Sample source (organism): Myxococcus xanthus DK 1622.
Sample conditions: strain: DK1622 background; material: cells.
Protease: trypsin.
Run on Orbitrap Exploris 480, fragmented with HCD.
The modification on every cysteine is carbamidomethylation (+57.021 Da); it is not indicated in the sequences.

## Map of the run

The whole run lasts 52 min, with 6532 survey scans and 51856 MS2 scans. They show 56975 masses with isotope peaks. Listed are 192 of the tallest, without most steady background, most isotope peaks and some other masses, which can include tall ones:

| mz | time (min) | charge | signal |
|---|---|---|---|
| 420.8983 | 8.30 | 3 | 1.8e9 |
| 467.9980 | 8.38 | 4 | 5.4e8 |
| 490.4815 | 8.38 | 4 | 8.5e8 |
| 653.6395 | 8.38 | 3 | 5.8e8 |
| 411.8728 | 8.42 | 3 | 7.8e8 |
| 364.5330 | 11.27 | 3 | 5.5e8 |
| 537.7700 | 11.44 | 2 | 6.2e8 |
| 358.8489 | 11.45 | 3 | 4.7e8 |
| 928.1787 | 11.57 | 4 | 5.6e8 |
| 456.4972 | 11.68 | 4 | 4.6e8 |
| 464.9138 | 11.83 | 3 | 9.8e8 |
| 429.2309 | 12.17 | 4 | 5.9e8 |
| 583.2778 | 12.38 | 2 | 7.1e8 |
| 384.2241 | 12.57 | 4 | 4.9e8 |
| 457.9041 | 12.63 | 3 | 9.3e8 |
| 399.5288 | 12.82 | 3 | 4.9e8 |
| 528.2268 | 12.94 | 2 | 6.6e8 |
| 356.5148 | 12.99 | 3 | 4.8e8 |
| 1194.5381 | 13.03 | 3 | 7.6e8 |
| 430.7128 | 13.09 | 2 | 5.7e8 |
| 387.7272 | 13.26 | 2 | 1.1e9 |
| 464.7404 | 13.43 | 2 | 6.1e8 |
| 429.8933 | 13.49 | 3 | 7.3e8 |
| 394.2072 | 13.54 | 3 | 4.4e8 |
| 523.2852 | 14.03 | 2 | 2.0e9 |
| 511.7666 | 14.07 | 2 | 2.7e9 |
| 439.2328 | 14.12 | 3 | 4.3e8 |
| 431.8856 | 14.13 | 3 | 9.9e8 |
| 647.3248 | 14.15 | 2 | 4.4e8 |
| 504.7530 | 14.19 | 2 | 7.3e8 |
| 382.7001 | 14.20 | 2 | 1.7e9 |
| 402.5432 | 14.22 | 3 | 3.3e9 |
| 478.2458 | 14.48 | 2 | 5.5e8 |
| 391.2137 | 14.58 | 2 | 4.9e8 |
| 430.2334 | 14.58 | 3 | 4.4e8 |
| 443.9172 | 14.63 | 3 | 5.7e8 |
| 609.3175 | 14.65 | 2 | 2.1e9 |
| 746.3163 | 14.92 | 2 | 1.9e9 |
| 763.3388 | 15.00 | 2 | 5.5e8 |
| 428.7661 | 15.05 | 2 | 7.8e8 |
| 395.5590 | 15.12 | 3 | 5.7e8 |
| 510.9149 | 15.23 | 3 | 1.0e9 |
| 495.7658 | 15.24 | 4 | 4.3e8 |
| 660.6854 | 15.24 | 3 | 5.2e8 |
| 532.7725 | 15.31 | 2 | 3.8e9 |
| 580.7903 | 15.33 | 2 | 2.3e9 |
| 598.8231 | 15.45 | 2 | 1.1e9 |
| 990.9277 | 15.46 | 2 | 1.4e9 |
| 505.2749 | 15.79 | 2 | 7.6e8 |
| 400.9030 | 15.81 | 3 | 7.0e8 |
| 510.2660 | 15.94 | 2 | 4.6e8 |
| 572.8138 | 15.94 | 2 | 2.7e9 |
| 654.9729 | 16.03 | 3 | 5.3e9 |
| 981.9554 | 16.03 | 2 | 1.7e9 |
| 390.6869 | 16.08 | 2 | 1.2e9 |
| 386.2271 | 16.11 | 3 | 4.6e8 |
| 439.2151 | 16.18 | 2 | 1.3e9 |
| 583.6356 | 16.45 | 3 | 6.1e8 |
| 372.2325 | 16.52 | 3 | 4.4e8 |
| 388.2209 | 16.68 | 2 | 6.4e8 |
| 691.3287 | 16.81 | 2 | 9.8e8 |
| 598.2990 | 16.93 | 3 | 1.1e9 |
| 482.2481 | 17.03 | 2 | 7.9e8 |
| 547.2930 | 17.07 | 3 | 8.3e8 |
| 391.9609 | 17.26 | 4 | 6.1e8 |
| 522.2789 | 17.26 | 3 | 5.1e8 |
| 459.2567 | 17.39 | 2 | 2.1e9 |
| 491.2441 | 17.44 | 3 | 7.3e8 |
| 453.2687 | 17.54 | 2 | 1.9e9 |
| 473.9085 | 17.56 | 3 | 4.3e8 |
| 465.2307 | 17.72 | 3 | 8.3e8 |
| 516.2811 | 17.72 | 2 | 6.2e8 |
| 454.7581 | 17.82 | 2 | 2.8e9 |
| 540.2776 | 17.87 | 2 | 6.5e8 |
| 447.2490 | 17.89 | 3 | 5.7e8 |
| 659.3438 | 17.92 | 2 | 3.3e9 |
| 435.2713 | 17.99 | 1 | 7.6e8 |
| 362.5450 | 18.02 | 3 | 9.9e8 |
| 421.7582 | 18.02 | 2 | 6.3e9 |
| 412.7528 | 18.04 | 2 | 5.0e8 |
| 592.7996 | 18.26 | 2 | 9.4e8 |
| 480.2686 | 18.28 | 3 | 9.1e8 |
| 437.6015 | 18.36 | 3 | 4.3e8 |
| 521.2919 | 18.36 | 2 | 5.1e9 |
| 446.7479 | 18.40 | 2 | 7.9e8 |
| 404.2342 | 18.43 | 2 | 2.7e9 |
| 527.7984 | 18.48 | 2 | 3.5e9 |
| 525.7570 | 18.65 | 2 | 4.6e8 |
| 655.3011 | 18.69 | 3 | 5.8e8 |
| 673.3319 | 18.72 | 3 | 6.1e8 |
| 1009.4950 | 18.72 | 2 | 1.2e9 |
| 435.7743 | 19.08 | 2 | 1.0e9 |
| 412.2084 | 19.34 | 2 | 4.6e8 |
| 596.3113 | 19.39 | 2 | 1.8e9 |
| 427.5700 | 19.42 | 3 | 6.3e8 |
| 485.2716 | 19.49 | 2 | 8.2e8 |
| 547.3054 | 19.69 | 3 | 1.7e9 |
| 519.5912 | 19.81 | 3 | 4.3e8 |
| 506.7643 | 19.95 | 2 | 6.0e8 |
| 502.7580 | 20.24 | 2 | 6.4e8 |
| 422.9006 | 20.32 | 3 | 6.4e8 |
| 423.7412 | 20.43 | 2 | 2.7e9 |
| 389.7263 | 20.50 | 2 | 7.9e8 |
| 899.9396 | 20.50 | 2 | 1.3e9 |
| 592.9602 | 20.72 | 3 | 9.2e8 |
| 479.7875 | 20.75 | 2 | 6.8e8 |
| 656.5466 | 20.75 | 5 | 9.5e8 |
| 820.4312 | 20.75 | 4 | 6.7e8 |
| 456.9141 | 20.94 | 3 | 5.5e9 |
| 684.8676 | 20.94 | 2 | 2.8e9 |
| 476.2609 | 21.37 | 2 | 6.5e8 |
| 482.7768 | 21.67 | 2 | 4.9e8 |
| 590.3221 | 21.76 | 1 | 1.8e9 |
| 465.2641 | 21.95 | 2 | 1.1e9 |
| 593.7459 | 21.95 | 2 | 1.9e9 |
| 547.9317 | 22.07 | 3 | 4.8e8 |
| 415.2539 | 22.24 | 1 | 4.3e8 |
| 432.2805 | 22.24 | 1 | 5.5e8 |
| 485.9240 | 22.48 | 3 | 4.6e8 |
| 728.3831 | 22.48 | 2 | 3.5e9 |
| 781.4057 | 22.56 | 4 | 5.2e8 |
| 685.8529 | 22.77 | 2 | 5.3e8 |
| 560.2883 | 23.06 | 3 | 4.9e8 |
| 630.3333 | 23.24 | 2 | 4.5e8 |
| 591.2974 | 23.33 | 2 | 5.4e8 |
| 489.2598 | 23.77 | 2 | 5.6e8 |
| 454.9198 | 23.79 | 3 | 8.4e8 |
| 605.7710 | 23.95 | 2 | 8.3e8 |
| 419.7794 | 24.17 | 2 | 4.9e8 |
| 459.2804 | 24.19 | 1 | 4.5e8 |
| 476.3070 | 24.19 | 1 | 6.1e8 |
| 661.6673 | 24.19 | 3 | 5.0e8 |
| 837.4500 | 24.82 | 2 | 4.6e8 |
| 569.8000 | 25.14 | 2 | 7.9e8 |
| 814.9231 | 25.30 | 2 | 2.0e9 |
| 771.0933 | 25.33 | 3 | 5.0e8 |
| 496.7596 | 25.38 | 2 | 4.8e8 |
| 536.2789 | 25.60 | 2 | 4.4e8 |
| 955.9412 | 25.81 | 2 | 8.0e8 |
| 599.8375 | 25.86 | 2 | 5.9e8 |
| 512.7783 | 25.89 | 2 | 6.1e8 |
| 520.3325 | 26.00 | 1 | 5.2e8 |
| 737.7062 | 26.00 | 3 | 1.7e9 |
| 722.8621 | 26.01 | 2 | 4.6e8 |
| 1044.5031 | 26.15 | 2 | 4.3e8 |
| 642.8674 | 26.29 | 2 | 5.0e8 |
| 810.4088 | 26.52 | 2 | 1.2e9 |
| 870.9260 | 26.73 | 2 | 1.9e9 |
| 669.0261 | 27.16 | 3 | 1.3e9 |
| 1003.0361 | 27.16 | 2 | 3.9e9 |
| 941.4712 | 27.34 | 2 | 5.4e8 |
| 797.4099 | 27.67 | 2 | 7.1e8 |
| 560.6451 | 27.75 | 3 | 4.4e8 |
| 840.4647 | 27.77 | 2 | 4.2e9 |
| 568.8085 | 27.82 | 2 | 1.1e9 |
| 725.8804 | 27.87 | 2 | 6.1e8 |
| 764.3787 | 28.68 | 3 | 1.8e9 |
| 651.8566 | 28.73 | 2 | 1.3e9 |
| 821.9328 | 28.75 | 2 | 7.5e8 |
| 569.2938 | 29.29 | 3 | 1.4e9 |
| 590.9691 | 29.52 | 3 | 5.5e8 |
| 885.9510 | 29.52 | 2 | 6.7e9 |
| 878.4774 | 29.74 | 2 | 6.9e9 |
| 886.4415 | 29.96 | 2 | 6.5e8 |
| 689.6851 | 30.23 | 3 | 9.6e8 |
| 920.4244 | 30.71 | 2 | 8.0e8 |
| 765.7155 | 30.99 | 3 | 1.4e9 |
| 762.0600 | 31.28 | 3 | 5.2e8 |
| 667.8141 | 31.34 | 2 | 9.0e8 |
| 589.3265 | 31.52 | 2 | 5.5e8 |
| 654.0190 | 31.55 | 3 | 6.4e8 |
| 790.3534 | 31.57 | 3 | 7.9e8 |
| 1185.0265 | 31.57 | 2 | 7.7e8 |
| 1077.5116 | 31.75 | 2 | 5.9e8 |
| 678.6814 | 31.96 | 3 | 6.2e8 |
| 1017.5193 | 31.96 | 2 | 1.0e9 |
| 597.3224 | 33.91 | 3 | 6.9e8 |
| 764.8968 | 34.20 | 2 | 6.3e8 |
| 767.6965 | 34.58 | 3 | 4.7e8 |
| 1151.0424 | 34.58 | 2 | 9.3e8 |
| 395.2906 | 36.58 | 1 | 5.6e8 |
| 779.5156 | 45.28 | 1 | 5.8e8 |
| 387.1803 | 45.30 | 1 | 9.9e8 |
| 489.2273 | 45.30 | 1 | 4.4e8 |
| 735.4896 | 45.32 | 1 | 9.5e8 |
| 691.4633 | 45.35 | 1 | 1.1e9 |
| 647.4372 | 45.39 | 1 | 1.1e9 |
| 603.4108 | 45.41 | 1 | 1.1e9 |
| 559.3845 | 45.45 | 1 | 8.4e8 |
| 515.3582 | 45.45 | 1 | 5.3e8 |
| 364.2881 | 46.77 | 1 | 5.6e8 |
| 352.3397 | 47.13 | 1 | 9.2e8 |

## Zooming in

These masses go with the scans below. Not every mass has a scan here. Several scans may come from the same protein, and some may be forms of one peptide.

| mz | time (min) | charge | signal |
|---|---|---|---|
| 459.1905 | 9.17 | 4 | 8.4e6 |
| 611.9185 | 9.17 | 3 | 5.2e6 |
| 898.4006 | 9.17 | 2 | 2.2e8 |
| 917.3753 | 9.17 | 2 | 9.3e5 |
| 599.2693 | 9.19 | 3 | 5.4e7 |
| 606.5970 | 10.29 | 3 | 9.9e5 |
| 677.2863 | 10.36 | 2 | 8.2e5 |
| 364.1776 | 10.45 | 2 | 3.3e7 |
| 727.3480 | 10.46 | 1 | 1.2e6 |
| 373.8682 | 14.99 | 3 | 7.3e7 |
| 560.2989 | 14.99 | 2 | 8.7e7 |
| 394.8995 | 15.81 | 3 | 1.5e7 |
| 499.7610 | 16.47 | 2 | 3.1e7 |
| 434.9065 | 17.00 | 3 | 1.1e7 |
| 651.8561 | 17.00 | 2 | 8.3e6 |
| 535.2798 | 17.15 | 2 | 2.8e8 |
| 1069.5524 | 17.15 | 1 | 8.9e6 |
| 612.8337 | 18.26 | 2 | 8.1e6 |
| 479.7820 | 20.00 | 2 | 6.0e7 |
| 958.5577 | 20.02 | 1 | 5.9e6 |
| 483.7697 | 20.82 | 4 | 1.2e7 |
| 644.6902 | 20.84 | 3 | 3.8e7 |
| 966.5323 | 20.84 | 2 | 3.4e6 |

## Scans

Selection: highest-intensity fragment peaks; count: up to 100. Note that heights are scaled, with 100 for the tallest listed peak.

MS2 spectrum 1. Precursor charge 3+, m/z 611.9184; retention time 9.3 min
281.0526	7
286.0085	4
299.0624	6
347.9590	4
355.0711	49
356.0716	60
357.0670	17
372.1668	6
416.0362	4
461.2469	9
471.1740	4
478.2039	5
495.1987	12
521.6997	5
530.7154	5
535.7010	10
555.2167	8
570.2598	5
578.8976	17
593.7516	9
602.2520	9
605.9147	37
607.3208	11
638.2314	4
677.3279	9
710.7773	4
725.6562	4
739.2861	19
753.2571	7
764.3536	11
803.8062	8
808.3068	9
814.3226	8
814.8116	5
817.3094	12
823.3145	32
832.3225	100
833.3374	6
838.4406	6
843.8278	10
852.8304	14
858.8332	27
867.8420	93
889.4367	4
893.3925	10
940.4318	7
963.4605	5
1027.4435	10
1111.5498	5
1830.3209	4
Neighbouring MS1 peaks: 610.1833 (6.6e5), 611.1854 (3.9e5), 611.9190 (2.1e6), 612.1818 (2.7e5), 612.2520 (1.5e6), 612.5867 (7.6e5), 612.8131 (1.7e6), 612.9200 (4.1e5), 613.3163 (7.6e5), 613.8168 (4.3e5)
Sequence: VAGEGSSVSEESSEAQSR plus a calcium ion in place of two protons (+37.947 Da), site not determined - good
Protein: Protein phosphatase/cyclic nucleotide-binding domain protein (MXAN_4398, Q1D452)
Fragment matches: 461.25 (y4), 677.33 (y6), 764.35 (y7), 893.39 (y8), 710.78 (y13(2+)), 739.29 (y14(2+)), 803.81 (y15(2+)), 832.32 (y16(2+)), 555.22 (y16(3+)), 867.84 (y17(2+)), 578.90 (y17(3+)), 823.31 (y16-18(2+)), 858.83 (y17-18(2+)), 570.26 (b7-18), 605.91 (precursor-18(3+))

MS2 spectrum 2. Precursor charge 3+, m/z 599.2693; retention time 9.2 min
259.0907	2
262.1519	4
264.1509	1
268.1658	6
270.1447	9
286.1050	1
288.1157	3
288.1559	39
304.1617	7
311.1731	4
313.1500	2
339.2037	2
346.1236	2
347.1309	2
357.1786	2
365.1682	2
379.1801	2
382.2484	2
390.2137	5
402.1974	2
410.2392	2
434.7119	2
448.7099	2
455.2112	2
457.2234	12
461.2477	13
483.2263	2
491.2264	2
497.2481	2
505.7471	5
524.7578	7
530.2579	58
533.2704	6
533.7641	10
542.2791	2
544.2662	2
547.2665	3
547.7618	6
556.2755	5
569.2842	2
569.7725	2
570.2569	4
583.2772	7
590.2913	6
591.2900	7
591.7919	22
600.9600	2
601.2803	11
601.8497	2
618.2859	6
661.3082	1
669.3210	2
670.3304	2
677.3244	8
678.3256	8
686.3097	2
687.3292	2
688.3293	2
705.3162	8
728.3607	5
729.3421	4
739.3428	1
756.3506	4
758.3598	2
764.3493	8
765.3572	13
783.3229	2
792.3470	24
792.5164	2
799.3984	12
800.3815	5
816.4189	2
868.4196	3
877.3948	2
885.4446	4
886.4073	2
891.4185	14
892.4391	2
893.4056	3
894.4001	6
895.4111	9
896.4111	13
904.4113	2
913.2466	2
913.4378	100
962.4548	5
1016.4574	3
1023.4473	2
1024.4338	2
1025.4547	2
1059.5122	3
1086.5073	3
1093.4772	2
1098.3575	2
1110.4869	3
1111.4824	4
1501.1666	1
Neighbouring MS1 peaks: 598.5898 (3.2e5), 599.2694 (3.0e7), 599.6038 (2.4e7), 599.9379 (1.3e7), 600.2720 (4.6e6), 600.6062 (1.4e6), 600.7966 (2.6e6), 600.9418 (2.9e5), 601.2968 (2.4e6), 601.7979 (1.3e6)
Compared with scan 1, this peptide measures about 37.95 Da lighter. Recurring here: scan 1's y4, y6, y7 and y8.
Sequence: VAGEGSSVSEESSEAQSR - good
Protein: Protein phosphatase/cyclic nucleotide-binding domain protein (MXAN_4398, Q1D452)
Fragment matches: 262.15 (y2), 390.21 (y3), 461.25 (y4), 590.29 (y5), 677.32 (y6), 764.35 (y7), 893.41 (y8), 357.18 (b4), 687.33 (b8), 483.23 (b6-18), 570.26 (b7-18), 669.32 (b8-18), 756.35 (b9-18)

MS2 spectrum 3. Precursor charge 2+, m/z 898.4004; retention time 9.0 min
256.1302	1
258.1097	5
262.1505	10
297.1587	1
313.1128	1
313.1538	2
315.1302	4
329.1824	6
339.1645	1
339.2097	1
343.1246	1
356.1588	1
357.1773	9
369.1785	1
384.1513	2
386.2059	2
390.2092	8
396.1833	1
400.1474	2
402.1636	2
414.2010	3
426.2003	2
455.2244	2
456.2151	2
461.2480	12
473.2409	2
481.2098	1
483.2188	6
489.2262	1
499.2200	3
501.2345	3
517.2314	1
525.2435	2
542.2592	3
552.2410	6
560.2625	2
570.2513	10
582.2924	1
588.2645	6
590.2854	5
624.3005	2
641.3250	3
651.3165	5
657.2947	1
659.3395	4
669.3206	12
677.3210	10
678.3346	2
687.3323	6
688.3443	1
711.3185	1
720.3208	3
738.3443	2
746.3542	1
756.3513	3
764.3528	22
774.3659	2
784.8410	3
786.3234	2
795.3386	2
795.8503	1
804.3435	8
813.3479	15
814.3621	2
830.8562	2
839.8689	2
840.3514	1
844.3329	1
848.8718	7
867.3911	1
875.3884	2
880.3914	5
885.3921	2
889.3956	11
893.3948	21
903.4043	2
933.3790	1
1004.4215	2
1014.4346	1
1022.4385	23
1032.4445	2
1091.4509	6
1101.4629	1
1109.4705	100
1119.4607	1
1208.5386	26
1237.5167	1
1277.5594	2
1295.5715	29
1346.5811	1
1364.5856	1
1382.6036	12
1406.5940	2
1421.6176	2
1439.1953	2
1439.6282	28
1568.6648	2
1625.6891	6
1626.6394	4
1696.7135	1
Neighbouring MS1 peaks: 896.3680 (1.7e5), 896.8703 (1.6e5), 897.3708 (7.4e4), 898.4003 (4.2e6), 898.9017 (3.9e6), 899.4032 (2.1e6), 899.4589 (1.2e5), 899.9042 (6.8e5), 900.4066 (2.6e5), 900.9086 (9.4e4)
The same neutral mass as scan 2, in a different charge state and at about the same time. Recurring here: that scan's b8, y2, y3, y4, y5, y6, y7 and y8.
Sequence: VAGEGSSVSEESSEAQSR - firm
Protein: Protein phosphatase/cyclic nucleotide-binding domain protein (MXAN_4398, Q1D452)
Fragment matches: 262.15 (y2), 390.21 (y3), 461.25 (y4), 590.29 (y5), 677.32 (y6), 764.35 (y7), 893.39 (y8), 1022.44 (y9), 1109.47 (y10), 1208.54 (y11), 1295.57 (y12), 1382.60 (y13), 1439.63 (y14), 720.32 (y14(2+)), 1568.66 (y15), 784.84 (y15(2+)), 1625.69 (y16), 813.35 (y16(2+)), 1696.71 (y17), 848.87 (y17(2+)), 357.18 (b4), 414.20 (b5), 501.23 (b6), 588.26 (b7), 687.33 (b8), 774.37 (b9), 903.40 (b10), 1032.44 (b11), 1406.59 (b15), 875.39 (y8-18), 1004.42 (y9-18), 1091.45 (y10-18), 1277.56 (y12-18), 1364.59 (y13-18), 1421.62 (y14-18), 711.32 (y14-18(2+)), 804.34 (y16-18(2+)), 839.87 (y17-18(2+)), 840.35 (y17-17(2+)), 339.16 (b4-18), 396.18 (b5-18), 483.22 (b6-18), 570.25 (b7-18), 669.32 (b8-18), 756.35 (b9-18), 885.39 (b10-18), 1014.43 (b11-18), 1101.46 (b12-18), 329.18 (a4), 386.21 (a5), 659.34 (a8), 889.40 (precursor-18(2+)), 258.11 (int. AGE), 315.13 (int. AGEG)

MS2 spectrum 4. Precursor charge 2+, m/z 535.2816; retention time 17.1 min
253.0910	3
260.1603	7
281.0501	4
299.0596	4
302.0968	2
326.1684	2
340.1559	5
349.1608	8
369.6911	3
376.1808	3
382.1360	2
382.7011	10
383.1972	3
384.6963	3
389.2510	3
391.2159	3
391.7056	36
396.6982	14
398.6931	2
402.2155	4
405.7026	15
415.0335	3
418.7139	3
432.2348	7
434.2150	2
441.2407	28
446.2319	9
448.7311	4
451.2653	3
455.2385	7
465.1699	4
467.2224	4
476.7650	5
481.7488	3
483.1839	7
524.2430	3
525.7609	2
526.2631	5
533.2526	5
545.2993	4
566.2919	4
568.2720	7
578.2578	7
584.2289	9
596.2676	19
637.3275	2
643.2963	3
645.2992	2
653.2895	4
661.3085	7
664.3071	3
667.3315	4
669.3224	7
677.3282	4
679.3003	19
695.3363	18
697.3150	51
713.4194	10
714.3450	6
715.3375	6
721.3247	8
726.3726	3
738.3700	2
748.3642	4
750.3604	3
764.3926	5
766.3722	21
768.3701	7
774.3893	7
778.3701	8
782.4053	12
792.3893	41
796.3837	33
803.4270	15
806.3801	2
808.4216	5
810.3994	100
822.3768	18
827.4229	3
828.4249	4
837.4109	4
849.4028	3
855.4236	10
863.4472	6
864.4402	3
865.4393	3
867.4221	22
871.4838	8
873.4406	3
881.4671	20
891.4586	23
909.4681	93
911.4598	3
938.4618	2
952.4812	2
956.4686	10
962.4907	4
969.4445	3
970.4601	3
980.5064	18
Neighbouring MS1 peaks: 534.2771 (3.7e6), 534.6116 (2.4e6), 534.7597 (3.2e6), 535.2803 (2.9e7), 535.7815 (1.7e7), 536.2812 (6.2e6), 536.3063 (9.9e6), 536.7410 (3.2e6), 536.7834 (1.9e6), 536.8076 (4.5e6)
Sequence: LTEDHTLVAA - firm
Protein: Protein phosphatase/cyclic nucleotide-binding domain protein (MXAN_4398, Q1D452)
Fragment matches: 260.16 (y3), 726.37 (y7), 855.42 (y8), 956.47 (y9), 596.27 (b5), 697.32 (b6), 349.16 (b6(2+)), 810.40 (b7), 405.70 (b7(2+)), 909.47 (b8), 455.24 (b8(2+)), 980.51 (b9), 837.41 (y8-18), 938.46 (y9-18), 326.17 (b3-18), 578.26 (b5-18), 679.30 (b6-18), 340.16 (b6-18(2+)), 792.39 (b7-18), 396.70 (b7-18(2+)), 891.46 (b8-18), 446.23 (b8-18(2+)), 962.49 (b9-18), 481.75 (b9-18(2+)), 568.27 (a5), 669.32 (a6), 782.41 (a7), 881.47 (a8), 253.09 (int. DH), 382.14 (int. EDH), 451.27 (int. HTLV), 467.22 (int. DHTL), 483.18 (int. TEDH)

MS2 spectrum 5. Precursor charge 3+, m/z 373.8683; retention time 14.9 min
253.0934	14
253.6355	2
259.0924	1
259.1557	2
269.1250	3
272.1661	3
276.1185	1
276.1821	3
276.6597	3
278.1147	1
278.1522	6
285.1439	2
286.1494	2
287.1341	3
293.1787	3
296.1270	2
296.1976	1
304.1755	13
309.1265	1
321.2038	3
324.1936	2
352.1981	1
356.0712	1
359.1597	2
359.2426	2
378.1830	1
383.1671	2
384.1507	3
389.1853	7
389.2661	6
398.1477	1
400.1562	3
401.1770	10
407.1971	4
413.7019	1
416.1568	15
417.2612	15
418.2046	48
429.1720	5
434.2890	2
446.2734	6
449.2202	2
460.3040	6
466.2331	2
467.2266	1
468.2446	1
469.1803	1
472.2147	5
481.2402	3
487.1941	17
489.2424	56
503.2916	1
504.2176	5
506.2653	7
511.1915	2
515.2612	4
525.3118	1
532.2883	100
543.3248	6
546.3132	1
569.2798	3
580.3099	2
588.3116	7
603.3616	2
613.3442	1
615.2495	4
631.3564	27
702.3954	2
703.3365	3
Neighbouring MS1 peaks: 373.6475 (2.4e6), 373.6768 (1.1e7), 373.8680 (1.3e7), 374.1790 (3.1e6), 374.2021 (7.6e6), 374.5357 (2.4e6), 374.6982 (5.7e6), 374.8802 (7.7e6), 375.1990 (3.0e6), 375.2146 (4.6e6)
Sequence: RFIDVANER - firm
Protein: Protein phosphatase/cyclic nucleotide-binding domain protein (MXAN_4398, Q1D452)
Fragment matches: 418.20 (y3), 489.24 (y4), 588.31 (y5), 703.34 (y6), 304.18 (b2), 417.26 (b3), 532.29 (b4), 631.36 (b5), 702.40 (b6), 286.15 (y2-18), 287.13 (y2-17), 401.18 (y3-17), 472.21 (y4-17), 515.26 (b4-17), 613.34 (b5-18), 276.18 (a2), 389.27 (a3), 603.36 (a5)

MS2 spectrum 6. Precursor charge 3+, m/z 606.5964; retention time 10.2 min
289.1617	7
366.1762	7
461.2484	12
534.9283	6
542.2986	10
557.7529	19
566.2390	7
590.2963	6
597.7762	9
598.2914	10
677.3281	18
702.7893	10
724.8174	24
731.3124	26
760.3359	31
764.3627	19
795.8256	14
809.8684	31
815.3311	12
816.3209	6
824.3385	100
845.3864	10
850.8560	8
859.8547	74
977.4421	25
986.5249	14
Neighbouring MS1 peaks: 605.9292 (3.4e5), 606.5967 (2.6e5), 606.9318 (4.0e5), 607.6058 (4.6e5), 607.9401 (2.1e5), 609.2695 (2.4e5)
Relative to scan 3, this peptide measures about 21.98 Da heavier. Recurring here: scan 3's y4, y5, y6 and y7. Shifted by that mass, divided by the ion's charge: that scan's y14(2+) to 731.31, y15(2+) to 795.83, y16(2+) to 824.34, y17(2+) to 859.85.
Sequence: VAGEGSSVSEESSEAQSR and a sodium ion in place of a proton (+21.982 Da), position not fixed by the fragments - good
Protein: Protein phosphatase/cyclic nucleotide-binding domain protein (MXAN_4398, Q1D452)
Fragment matches: 461.25 (y4), 590.30 (y5), 677.33 (y6), 764.36 (y7), 566.24 (y10(2+)), 702.79 (y13(2+)), 731.31 (y14(2+)), 795.83 (y15(2+)), 824.34 (y16(2+)), 859.85 (y17(2+)), 815.33 (y16-18(2+)), 850.86 (y17-18(2+))

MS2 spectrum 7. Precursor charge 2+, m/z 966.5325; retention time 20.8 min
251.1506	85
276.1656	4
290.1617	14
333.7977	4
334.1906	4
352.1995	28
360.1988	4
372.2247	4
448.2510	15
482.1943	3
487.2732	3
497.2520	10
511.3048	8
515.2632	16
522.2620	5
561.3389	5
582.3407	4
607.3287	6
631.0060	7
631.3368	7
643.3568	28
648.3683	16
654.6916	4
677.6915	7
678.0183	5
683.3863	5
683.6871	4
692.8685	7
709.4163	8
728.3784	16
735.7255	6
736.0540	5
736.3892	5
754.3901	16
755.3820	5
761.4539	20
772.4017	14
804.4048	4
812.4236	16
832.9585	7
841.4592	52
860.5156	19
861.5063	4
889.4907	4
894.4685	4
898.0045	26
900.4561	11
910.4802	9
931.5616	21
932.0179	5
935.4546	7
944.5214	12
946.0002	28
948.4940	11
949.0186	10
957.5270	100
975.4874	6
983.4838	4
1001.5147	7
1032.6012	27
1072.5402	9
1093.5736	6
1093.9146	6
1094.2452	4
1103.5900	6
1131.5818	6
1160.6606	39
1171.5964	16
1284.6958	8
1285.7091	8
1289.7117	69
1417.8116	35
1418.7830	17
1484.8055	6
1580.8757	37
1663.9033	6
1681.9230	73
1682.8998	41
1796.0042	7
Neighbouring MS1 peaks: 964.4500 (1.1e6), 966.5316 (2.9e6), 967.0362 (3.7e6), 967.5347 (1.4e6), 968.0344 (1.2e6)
Sequence: HLTYKEQTAVLSIATTR - firm
Protein: Protein phosphatase/cyclic nucleotide-binding domain protein (MXAN_4398, Q1D452)
Fragment matches: 276.17 (y2), 448.25 (y4), 561.34 (y5), 648.37 (y6), 761.45 (y7), 860.52 (y8), 931.56 (y9), 1032.60 (y10), 1160.66 (y11), 1289.71 (y12), 1417.81 (y13), 709.42 (y13(2+)), 1580.88 (y14), 1681.92 (y15), 841.46 (y15(2+)), 898.00 (y16(2+)), 251.15 (b2), 352.20 (b3), 515.26 (b4), 643.36 (b5), 772.40 (b6), 900.46 (b7), 1001.51 (b8), 1072.54 (b9), 1171.60 (b10), 1284.70 (b11), 1484.81 (b13), 631.34 (y6-17), 1663.90 (y15-18), 832.96 (y15-17(2+)), 889.49 (y16-17(2+)), 334.19 (b3-18), 497.25 (b4-18), 754.39 (b6-18), 755.38 (b6-17), 983.48 (b8-18), 957.53 (precursor-18(2+)), 1285.71 (b11 iso1)

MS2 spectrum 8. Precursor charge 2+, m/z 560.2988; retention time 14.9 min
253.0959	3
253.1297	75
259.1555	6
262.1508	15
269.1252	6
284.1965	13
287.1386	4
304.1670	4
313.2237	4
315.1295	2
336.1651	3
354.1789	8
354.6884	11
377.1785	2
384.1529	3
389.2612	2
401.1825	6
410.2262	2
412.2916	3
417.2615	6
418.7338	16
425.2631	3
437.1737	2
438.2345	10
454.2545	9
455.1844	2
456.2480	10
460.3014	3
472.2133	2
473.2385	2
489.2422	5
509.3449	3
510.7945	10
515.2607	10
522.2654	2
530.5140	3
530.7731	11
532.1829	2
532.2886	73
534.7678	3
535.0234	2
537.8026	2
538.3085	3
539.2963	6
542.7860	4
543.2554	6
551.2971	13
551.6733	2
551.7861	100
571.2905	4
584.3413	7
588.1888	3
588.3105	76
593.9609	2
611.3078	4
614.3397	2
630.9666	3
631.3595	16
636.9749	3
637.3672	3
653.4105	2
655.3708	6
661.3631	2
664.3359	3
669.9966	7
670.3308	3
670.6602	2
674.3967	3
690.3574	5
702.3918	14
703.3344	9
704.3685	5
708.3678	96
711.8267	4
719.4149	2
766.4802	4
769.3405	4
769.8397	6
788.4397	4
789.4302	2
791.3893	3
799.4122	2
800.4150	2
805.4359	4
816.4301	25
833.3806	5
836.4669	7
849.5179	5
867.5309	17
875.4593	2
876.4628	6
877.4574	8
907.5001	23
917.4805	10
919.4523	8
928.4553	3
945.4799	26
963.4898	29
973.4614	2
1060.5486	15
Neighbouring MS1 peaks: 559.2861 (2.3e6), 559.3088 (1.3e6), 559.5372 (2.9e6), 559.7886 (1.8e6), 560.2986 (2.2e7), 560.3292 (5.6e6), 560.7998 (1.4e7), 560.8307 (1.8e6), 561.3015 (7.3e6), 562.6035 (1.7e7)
The same neutral mass as scan 5, at another charge and at about the same time. Recurring here: that scan's b3, b4, b5, b6, y4, y5 and y6.
Sequence: RFIDVANER - firm
Protein: Protein phosphatase/cyclic nucleotide-binding domain protein (MXAN_4398, Q1D452)
Fragment matches: 489.24 (y4), 588.31 (y5), 703.33 (y6), 963.49 (y8), 417.26 (b3), 532.29 (b4), 631.36 (b5), 702.39 (b6), 816.43 (b7), 945.48 (b8), 473.24 (b8(2+)), 287.14 (y2-17), 401.18 (y3-17), 472.21 (y4-17), 571.29 (y5-17), 515.26 (b4-17), 799.41 (b7-17), 928.46 (b8-17), 389.26 (a3), 674.40 (a6), 788.44 (a7), 917.48 (a8), 551.30 (precursor-18(2+)), 551.79 (precursor-17(2+)), 315.13 (int. ANE)

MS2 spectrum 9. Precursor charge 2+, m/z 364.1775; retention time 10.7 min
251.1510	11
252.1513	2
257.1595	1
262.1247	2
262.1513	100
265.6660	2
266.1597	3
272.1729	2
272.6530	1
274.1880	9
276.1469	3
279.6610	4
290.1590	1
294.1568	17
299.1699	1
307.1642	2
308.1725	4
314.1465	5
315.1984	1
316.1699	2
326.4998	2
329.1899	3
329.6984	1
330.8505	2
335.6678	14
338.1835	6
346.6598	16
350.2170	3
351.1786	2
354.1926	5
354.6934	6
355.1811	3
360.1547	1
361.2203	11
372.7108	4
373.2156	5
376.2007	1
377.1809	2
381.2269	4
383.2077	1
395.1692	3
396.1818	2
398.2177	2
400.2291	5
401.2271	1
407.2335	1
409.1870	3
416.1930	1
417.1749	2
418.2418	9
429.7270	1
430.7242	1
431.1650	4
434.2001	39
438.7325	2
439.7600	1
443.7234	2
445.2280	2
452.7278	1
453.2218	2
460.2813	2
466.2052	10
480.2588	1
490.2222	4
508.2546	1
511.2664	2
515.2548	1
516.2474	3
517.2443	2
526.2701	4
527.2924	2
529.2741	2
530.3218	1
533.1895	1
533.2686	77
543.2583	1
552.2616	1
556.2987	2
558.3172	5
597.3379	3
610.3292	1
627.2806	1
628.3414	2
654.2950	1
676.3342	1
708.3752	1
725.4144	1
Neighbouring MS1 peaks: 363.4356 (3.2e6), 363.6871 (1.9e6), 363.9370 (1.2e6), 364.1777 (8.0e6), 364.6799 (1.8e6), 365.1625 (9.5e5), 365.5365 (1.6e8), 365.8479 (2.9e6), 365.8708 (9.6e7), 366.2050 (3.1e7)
Sequence: GHVGDSR - firm
Protein: Protein phosphatase/cyclic nucleotide-binding domain protein (MXAN_4398, Q1D452)
Fragment matches: 262.15 (y2), 377.18 (y3), 434.20 (y4), 533.27 (y5), 335.67 (y6(2+)), 294.16 (b3), 351.18 (b4), 466.21 (b5), 360.15 (y3-17), 416.19 (y4-18), 417.17 (y4-17), 515.25 (y5-18), 516.25 (y5-17), 276.15 (b3-18), 266.16 (a3), 409.19 (int. HVGD)

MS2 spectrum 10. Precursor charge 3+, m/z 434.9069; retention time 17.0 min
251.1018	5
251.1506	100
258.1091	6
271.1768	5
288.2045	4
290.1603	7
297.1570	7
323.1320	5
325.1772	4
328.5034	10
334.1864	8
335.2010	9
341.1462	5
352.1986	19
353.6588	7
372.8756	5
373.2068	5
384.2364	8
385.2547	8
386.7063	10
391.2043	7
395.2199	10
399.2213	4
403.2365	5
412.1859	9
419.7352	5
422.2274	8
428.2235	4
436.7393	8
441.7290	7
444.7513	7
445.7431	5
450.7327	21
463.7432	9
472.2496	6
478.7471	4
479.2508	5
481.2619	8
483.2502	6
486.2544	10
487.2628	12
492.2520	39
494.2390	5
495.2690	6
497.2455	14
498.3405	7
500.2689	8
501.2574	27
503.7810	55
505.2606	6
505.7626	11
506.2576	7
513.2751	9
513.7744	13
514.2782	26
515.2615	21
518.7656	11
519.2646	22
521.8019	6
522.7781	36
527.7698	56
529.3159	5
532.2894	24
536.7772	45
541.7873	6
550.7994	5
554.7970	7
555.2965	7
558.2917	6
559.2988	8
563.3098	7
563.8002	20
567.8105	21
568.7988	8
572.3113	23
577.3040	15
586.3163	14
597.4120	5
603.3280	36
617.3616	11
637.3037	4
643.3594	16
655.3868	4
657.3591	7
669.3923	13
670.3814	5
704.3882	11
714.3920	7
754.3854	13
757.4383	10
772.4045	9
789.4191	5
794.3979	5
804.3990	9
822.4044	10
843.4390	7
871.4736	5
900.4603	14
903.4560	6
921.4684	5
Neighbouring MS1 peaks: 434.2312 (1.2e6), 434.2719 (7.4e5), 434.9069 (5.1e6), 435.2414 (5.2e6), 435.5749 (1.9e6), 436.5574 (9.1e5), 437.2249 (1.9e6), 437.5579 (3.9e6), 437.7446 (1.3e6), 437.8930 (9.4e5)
Relative to scan 7, the neutral mass is about 629.35 Da lighter. Shared peaks include that scan's b2, b3, b4, b5, b6 and b7.
Sequence: HLTYKEQTAVL - firm
Protein: Protein phosphatase/cyclic nucleotide-binding domain protein (MXAN_4398, Q1D452)
Fragment matches: 251.15 (b2), 352.20 (b3), 515.26 (b4), 643.36 (b5), 772.40 (b6), 386.71 (b6(2+)), 900.46 (b7), 450.73 (b7(2+)), 501.26 (b8(2+)), 536.78 (b9(2+)), 586.32 (b10(2+)), 334.19 (b3-18), 497.25 (b4-18), 754.39 (b6-18), 441.73 (b7-18(2+)), 492.25 (b8-18(2+)), 527.77 (b9-18(2+)), 577.30 (b10-18(2+))

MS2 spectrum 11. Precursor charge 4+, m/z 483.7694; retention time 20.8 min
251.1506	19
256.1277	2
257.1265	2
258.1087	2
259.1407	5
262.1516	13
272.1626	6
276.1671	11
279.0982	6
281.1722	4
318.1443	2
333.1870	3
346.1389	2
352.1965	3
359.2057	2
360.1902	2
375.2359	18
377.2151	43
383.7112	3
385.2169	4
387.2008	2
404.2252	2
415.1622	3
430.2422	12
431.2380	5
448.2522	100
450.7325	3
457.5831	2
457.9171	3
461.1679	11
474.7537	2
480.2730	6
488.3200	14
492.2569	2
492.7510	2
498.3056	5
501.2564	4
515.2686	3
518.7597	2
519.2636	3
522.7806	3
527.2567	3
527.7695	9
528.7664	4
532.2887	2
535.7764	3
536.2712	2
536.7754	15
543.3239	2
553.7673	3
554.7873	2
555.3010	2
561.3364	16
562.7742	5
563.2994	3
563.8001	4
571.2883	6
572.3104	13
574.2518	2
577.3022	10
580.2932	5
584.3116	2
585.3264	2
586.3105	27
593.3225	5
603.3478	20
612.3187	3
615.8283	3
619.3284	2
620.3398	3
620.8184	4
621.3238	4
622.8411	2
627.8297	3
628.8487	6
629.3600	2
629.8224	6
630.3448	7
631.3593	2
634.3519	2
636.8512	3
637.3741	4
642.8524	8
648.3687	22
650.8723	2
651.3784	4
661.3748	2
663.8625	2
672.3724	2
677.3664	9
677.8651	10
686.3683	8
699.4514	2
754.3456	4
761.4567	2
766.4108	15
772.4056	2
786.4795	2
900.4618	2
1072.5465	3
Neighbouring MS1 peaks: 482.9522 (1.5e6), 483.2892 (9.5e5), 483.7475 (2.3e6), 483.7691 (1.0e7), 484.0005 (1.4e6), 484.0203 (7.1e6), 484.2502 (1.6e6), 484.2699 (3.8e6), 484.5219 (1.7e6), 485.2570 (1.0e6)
Same neutral mass as scan 7, in a different charge state and at about the same time. Shared peaks include scan 7's b6, b7, b9, y2, y4, y5, y6 and y7.
Sequence: HLTYKEQTAVLSIATTR - firm
Protein: Protein phosphatase/cyclic nucleotide-binding domain protein (MXAN_4398, Q1D452)
Fragment matches: 276.17 (y2), 377.22 (y3), 448.25 (y4), 561.34 (y5), 281.17 (y5(2+)), 648.37 (y6), 761.46 (y7), 251.15 (b2), 352.20 (b3), 772.41 (b6), 900.46 (b7), 450.73 (b7(2+)), 501.26 (b8(2+)), 1072.55 (b9), 536.78 (b9(2+)), 586.31 (b10(2+)), 642.85 (b11(2+)), 686.37 (b12(2+)), 457.92 (b12(3+)), 259.14 (y2-17), 359.21 (y3-18), 360.19 (y3-17), 430.24 (y4-18), 543.32 (y5-18), 636.85 (y12-17(2+)), 492.26 (b8-18(2+)), 527.77 (b9-18(2+)), 577.30 (b10-18(2+)), 677.37 (b12-18(2+)), 258.11 (int. EQ), 272.16 (int. TAV), 677.87 (b12-18(2+) iso1)

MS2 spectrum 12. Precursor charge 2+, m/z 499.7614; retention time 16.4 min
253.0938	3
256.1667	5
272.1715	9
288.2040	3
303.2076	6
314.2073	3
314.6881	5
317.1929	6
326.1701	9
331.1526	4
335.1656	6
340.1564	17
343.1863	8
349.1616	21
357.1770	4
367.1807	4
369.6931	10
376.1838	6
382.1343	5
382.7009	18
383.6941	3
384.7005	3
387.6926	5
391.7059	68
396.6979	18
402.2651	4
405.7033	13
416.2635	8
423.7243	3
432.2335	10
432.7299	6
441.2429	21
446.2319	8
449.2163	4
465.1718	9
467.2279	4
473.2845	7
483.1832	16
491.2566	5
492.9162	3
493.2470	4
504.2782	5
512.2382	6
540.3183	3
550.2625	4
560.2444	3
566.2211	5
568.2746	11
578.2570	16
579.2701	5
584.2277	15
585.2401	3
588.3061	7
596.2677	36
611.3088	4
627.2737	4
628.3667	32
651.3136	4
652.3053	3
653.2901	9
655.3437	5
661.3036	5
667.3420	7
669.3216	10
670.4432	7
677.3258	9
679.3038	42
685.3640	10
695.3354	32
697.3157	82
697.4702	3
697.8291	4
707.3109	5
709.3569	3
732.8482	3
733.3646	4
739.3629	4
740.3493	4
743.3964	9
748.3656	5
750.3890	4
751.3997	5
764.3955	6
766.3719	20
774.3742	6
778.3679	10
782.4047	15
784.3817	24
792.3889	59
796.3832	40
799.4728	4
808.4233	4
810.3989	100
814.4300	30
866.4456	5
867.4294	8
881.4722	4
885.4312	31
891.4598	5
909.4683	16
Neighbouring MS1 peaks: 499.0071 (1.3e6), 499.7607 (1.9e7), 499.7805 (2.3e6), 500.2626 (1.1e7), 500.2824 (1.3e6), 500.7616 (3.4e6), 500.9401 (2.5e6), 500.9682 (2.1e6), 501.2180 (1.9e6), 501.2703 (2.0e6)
Compared with scan 4, the neutral mass is about 71.04 Da lighter. Shared peaks include scan 4's b5, b6, b6(2+), b7, b7(2+) and b8. Shifted by that mass: scan 4's y7 to 655.34 (y6 here), y8 to 784.38 (y7 here), y9 to 885.43 (y8 here).
Sequence: LTEDHTLVA - firm
Protein: Protein phosphatase/cyclic nucleotide-binding domain protein (MXAN_4398, Q1D452)
Fragment matches: 540.32 (y5), 655.34 (y6), 784.38 (y7), 885.43 (y8), 596.27 (b5), 697.32 (b6), 349.16 (b6(2+)), 810.40 (b7), 405.70 (b7(2+)), 909.47 (b8), 766.37 (y7-18), 383.69 (y7-18(2+)), 867.43 (y8-18), 326.17 (b3-18), 578.26 (b5-18), 679.30 (b6-18), 340.16 (b6-18(2+)), 792.39 (b7-18), 396.70 (b7-18(2+)), 891.46 (b8-18), 446.23 (b8-18(2+)), 568.27 (a5), 669.32 (a6), 782.40 (a7), 881.47 (a8), 253.09 (int. DH), 314.21 (int. TLV), 382.13 (int. EDH), 467.23 (int. DHTL), 483.18 (int. TEDH)

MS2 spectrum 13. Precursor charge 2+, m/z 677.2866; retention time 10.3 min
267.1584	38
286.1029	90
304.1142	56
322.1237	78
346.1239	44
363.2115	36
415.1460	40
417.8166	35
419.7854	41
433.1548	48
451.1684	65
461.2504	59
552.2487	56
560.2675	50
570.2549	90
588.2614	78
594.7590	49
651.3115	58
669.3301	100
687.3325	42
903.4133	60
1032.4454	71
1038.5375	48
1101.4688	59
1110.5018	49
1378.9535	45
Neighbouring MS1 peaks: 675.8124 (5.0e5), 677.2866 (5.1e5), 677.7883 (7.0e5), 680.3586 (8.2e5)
Relative to scan 2, this peptide measures about 442.23 Da lighter. Shared peaks include scan 2's b8. Moved by the same mass: that scan's y7 to 322.12 (y3 here), y8 to 451.17 (y4 here).
Sequence: VAGEGSSVSEESSE - good
Protein: Protein phosphatase/cyclic nucleotide-binding domain protein (MXAN_4398, Q1D452)
Fragment matches: 322.12 (y3), 451.17 (y4), 588.26 (b7), 687.33 (b8), 903.41 (b10), 1032.45 (b11), 304.11 (y3-18), 433.15 (y4-18), 570.25 (b7-18), 669.33 (b8-18), 1101.47 (b12-18), 560.27 (a7), 346.12 (int. SEE)

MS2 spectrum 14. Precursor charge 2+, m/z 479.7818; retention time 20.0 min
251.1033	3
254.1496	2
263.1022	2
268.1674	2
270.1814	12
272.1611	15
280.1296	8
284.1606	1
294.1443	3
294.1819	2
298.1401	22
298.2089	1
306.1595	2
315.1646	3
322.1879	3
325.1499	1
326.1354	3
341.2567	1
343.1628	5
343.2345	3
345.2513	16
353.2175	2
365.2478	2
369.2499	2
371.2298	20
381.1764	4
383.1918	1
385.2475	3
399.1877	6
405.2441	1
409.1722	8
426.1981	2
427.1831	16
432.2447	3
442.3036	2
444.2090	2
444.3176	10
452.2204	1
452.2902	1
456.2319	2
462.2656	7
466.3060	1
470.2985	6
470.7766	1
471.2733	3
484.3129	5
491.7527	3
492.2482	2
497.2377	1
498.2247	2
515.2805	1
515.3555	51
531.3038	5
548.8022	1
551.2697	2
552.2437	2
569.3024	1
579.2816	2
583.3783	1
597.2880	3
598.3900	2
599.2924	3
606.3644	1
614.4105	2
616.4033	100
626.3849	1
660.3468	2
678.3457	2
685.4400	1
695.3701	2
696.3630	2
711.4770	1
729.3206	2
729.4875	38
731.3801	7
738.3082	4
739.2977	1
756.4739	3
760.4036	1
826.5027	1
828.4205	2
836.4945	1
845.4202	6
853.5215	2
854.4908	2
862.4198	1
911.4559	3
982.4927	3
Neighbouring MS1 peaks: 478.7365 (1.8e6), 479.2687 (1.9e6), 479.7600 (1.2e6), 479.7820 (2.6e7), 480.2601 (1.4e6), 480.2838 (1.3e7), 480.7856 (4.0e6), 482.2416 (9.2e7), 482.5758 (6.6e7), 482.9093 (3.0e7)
Sequence: DNITAVVVK - firm
Protein: Protein phosphatase/cyclic nucleotide-binding domain protein (MXAN_4398, Q1D452)
Fragment matches: 345.25 (y3), 444.32 (y4), 515.36 (y5), 616.40 (y6), 729.49 (y7), 365.25 (y7(2+)), 343.16 (b3), 444.21 (b4), 598.39 (y6-18), 711.48 (y7-18), 826.50 (y8-17), 325.15 (b3-18), 326.14 (b3-17), 426.20 (b4-18), 427.18 (b4-17), 497.24 (b5-18), 498.22 (b5-17), 597.29 (b6-17), 695.37 (b7-18), 696.36 (b7-17), 315.16 (a3), 470.78 (precursor-18(2+)), 471.27 (precursor-17(2+)), 254.15 (int. TAV-18), 270.18 (int. AVV), 272.16 (int. TAV), 369.25 (int. AVVV), 371.23 (int. TAVV), 385.25 (int. ITAV)
Looks chimeric with: AGVLLAGDGLHPSTK/3 at m/z 479.27, with 432.24 (y4), 569.30 (y5), 911.46 (y9), 982.49 (y10)

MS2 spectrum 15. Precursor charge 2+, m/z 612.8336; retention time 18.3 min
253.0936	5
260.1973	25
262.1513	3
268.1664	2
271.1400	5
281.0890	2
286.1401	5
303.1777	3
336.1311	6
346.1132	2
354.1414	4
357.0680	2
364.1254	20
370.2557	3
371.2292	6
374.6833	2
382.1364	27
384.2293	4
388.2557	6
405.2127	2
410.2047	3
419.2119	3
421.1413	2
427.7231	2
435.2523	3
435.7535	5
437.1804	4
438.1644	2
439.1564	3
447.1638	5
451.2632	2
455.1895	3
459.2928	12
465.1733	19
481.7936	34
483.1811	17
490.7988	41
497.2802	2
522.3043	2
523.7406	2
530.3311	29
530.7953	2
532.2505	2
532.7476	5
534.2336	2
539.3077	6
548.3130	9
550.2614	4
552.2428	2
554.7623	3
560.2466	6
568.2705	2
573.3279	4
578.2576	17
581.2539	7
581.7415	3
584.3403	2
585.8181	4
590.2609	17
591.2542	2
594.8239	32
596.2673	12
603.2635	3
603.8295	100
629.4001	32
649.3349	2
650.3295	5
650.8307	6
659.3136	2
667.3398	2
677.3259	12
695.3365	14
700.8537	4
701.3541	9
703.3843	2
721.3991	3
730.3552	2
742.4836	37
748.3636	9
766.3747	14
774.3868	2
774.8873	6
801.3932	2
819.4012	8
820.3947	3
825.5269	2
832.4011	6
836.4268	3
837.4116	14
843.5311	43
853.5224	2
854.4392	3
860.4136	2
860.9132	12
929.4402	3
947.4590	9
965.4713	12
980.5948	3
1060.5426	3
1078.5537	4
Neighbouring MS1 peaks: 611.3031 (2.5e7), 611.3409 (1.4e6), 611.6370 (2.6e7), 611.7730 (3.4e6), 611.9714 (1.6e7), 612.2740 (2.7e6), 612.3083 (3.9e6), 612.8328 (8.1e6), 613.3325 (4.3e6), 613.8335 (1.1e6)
Sequence: EDHTLVAAQLK - firm
Protein: Protein phosphatase/cyclic nucleotide-binding domain protein (MXAN_4398, Q1D452)
Fragment matches: 260.20 (y2), 388.26 (y3), 459.29 (y4), 530.33 (y5), 629.40 (y6), 742.48 (y7), 843.53 (y8), 980.59 (y9), 490.80 (y9(2+)), 548.31 (y10(2+)), 382.14 (b3), 483.18 (b4), 596.27 (b5), 695.34 (b6), 766.37 (b7), 837.41 (b8), 419.21 (b8(2+)), 965.47 (b9), 1078.55 (b10), 371.23 (y3-17), 825.53 (y8-18), 481.79 (y9-18(2+)), 539.31 (y10-18(2+)), 364.13 (b3-18), 465.17 (b4-18), 578.26 (b5-18), 677.33 (b6-18), 748.36 (b7-18), 374.68 (b7-18(2+)), 819.40 (b8-18), 410.20 (b8-18(2+)), 947.46 (b9-18), 1060.54 (b10-18), 354.14 (a3), 455.19 (a4), 568.27 (a5), 667.34 (a6), 603.83 (precursor-18(2+)), 253.09 (int. DH), 271.14 (int. AAQ)

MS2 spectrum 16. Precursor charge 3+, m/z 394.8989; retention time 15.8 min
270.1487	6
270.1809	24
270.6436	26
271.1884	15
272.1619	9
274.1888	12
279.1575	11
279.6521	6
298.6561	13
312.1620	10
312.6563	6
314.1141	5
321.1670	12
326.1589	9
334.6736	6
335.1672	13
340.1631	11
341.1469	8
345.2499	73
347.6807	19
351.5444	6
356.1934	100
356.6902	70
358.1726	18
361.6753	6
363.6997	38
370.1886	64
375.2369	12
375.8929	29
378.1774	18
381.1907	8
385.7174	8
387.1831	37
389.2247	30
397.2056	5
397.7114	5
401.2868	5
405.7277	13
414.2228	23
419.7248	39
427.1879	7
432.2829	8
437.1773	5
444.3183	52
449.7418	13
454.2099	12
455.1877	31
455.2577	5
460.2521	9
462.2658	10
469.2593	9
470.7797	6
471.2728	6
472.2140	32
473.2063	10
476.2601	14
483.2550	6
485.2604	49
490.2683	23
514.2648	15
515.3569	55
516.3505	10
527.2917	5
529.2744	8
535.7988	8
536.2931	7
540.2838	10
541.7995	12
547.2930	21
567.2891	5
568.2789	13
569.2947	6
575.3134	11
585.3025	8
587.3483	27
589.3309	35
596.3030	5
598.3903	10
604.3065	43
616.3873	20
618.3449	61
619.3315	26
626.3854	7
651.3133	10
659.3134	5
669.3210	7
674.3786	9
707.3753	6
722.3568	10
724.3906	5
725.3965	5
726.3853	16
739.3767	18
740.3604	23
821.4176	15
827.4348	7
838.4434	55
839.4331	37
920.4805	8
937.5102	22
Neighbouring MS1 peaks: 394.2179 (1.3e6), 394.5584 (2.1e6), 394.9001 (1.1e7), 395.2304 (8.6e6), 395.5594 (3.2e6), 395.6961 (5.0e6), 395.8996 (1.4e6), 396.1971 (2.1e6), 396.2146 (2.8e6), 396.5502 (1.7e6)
Relative to scan 14, this peptide measures about 224.13 Da heavier. Recurring here: scan 14's y3, y4 and y5.
Sequence: GGKDNIT(-h2o)AVVVK - good
Protein: Protein phosphatase/cyclic nucleotide-binding domain protein (MXAN_4398, Q1D452)
Fragment matches: 345.25 (y3), 444.32 (y4), 515.36 (y5), 598.39 (y6), 470.78 (y9(2+)), 375.89 (y11(3+)), 358.17 (b4), 472.21 (b5), 585.30 (b6), 334.67 (b7(2+)), 739.38 (b8), 370.19 (b8(2+)), 838.44 (b9), 419.72 (b9(2+)), 937.51 (b10), 469.26 (b10(2+)), 462.27 (y9-17(2+)), 340.16 (b4-18), 341.15 (b4-17), 454.21 (b5-18), 455.19 (b5-17), 567.29 (b6-18), 568.28 (b6-17), 651.31 (b7-17), 326.16 (b7-17(2+)), 722.36 (b8-17), 361.68 (b8-17(2+)), 821.42 (b9-17), 920.48 (b10-17), 460.25 (b10-18(2+)), 389.22 (precursor-17(3+)), 270.18 (int. AVV)

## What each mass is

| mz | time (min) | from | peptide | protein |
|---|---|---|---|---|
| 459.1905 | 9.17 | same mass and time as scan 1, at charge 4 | VAGEGSSVSEESSEAQSR with a calcium ion in place of two protons (+37.947 Da); the site is not settled | Protein phosphatase/cyclic nucleotide-binding domain protein (Q1D452) |
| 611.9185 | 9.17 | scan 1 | VAGEGSSVSEESSEAQSR and a calcium ion in place of two protons (+37.947 Da), position not fixed by the fragments | Protein phosphatase/cyclic nucleotide-binding domain protein (Q1D452) |
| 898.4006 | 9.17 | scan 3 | VAGEGSSVSEESSEAQSR | Protein phosphatase/cyclic nucleotide-binding domain protein (Q1D452) |
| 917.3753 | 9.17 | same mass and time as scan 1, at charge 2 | VAGEGSSVSEESSEAQSR + a calcium ion in place of two protons (+37.947 Da) (site open) | Protein phosphatase/cyclic nucleotide-binding domain protein (Q1D452) |
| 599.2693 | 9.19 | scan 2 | VAGEGSSVSEESSEAQSR | Protein phosphatase/cyclic nucleotide-binding domain protein (Q1D452) |
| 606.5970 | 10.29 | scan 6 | VAGEGSSVSEESSEAQSR with a sodium ion in place of a proton (+21.982 Da) (unlocalised) | Protein phosphatase/cyclic nucleotide-binding domain protein (Q1D452) |
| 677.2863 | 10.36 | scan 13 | VAGEGSSVSEESSE | Protein phosphatase/cyclic nucleotide-binding domain protein (Q1D452) |
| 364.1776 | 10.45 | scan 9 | GHVGDSR | Protein phosphatase/cyclic nucleotide-binding domain protein (Q1D452) |
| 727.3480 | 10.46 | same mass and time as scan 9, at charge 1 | GHVGDSR | Protein phosphatase/cyclic nucleotide-binding domain protein (Q1D452) |
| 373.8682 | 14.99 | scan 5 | RFIDVANER | Protein phosphatase/cyclic nucleotide-binding domain protein (Q1D452) |
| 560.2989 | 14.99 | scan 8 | RFIDVANER | Protein phosphatase/cyclic nucleotide-binding domain protein (Q1D452) |
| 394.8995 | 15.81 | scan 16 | GGKDNIT(-h2o)AVVVK | Protein phosphatase/cyclic nucleotide-binding domain protein (Q1D452) |
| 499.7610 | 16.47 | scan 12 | LTEDHTLVA | Protein phosphatase/cyclic nucleotide-binding domain protein (Q1D452) |
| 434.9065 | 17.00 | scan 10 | HLTYKEQTAVL | Protein phosphatase/cyclic nucleotide-binding domain protein (Q1D452) |
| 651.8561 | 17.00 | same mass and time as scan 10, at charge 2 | HLTYKEQTAVL | Protein phosphatase/cyclic nucleotide-binding domain protein (Q1D452) |
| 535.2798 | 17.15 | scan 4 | LTEDHTLVAA | Protein phosphatase/cyclic nucleotide-binding domain protein (Q1D452) |
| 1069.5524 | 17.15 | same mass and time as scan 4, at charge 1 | LTEDHTLVAA | Protein phosphatase/cyclic nucleotide-binding domain protein (Q1D452) |
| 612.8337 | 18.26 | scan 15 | EDHTLVAAQLK | Protein phosphatase/cyclic nucleotide-binding domain protein (Q1D452) |
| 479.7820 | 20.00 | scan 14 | DNITAVVVK | Protein phosphatase/cyclic nucleotide-binding domain protein (Q1D452) |
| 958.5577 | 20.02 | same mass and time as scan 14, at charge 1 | DNITAVVVK | Protein phosphatase/cyclic nucleotide-binding domain protein (Q1D452) |
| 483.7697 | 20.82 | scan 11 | HLTYKEQTAVLSIATTR | Protein phosphatase/cyclic nucleotide-binding domain protein (Q1D452) |
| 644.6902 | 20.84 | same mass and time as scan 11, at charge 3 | HLTYKEQTAVLSIATTR | Protein phosphatase/cyclic nucleotide-binding domain protein (Q1D452) |
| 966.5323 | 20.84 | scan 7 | HLTYKEQTAVLSIATTR | Protein phosphatase/cyclic nucleotide-binding domain protein (Q1D452) |

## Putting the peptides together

- Scans 1, 2, 3, 4, 5, 6, 7, 8, 9, 10, 11, 12, 13, 14, 15 and 16: 11 peptides of Protein phosphatase/cyclic nucleotide-binding domain protein (MXAN_4398, Q1D452). These scans cover residues 127-133, 145-157, 231-269 and 281-297 of its 424 residues.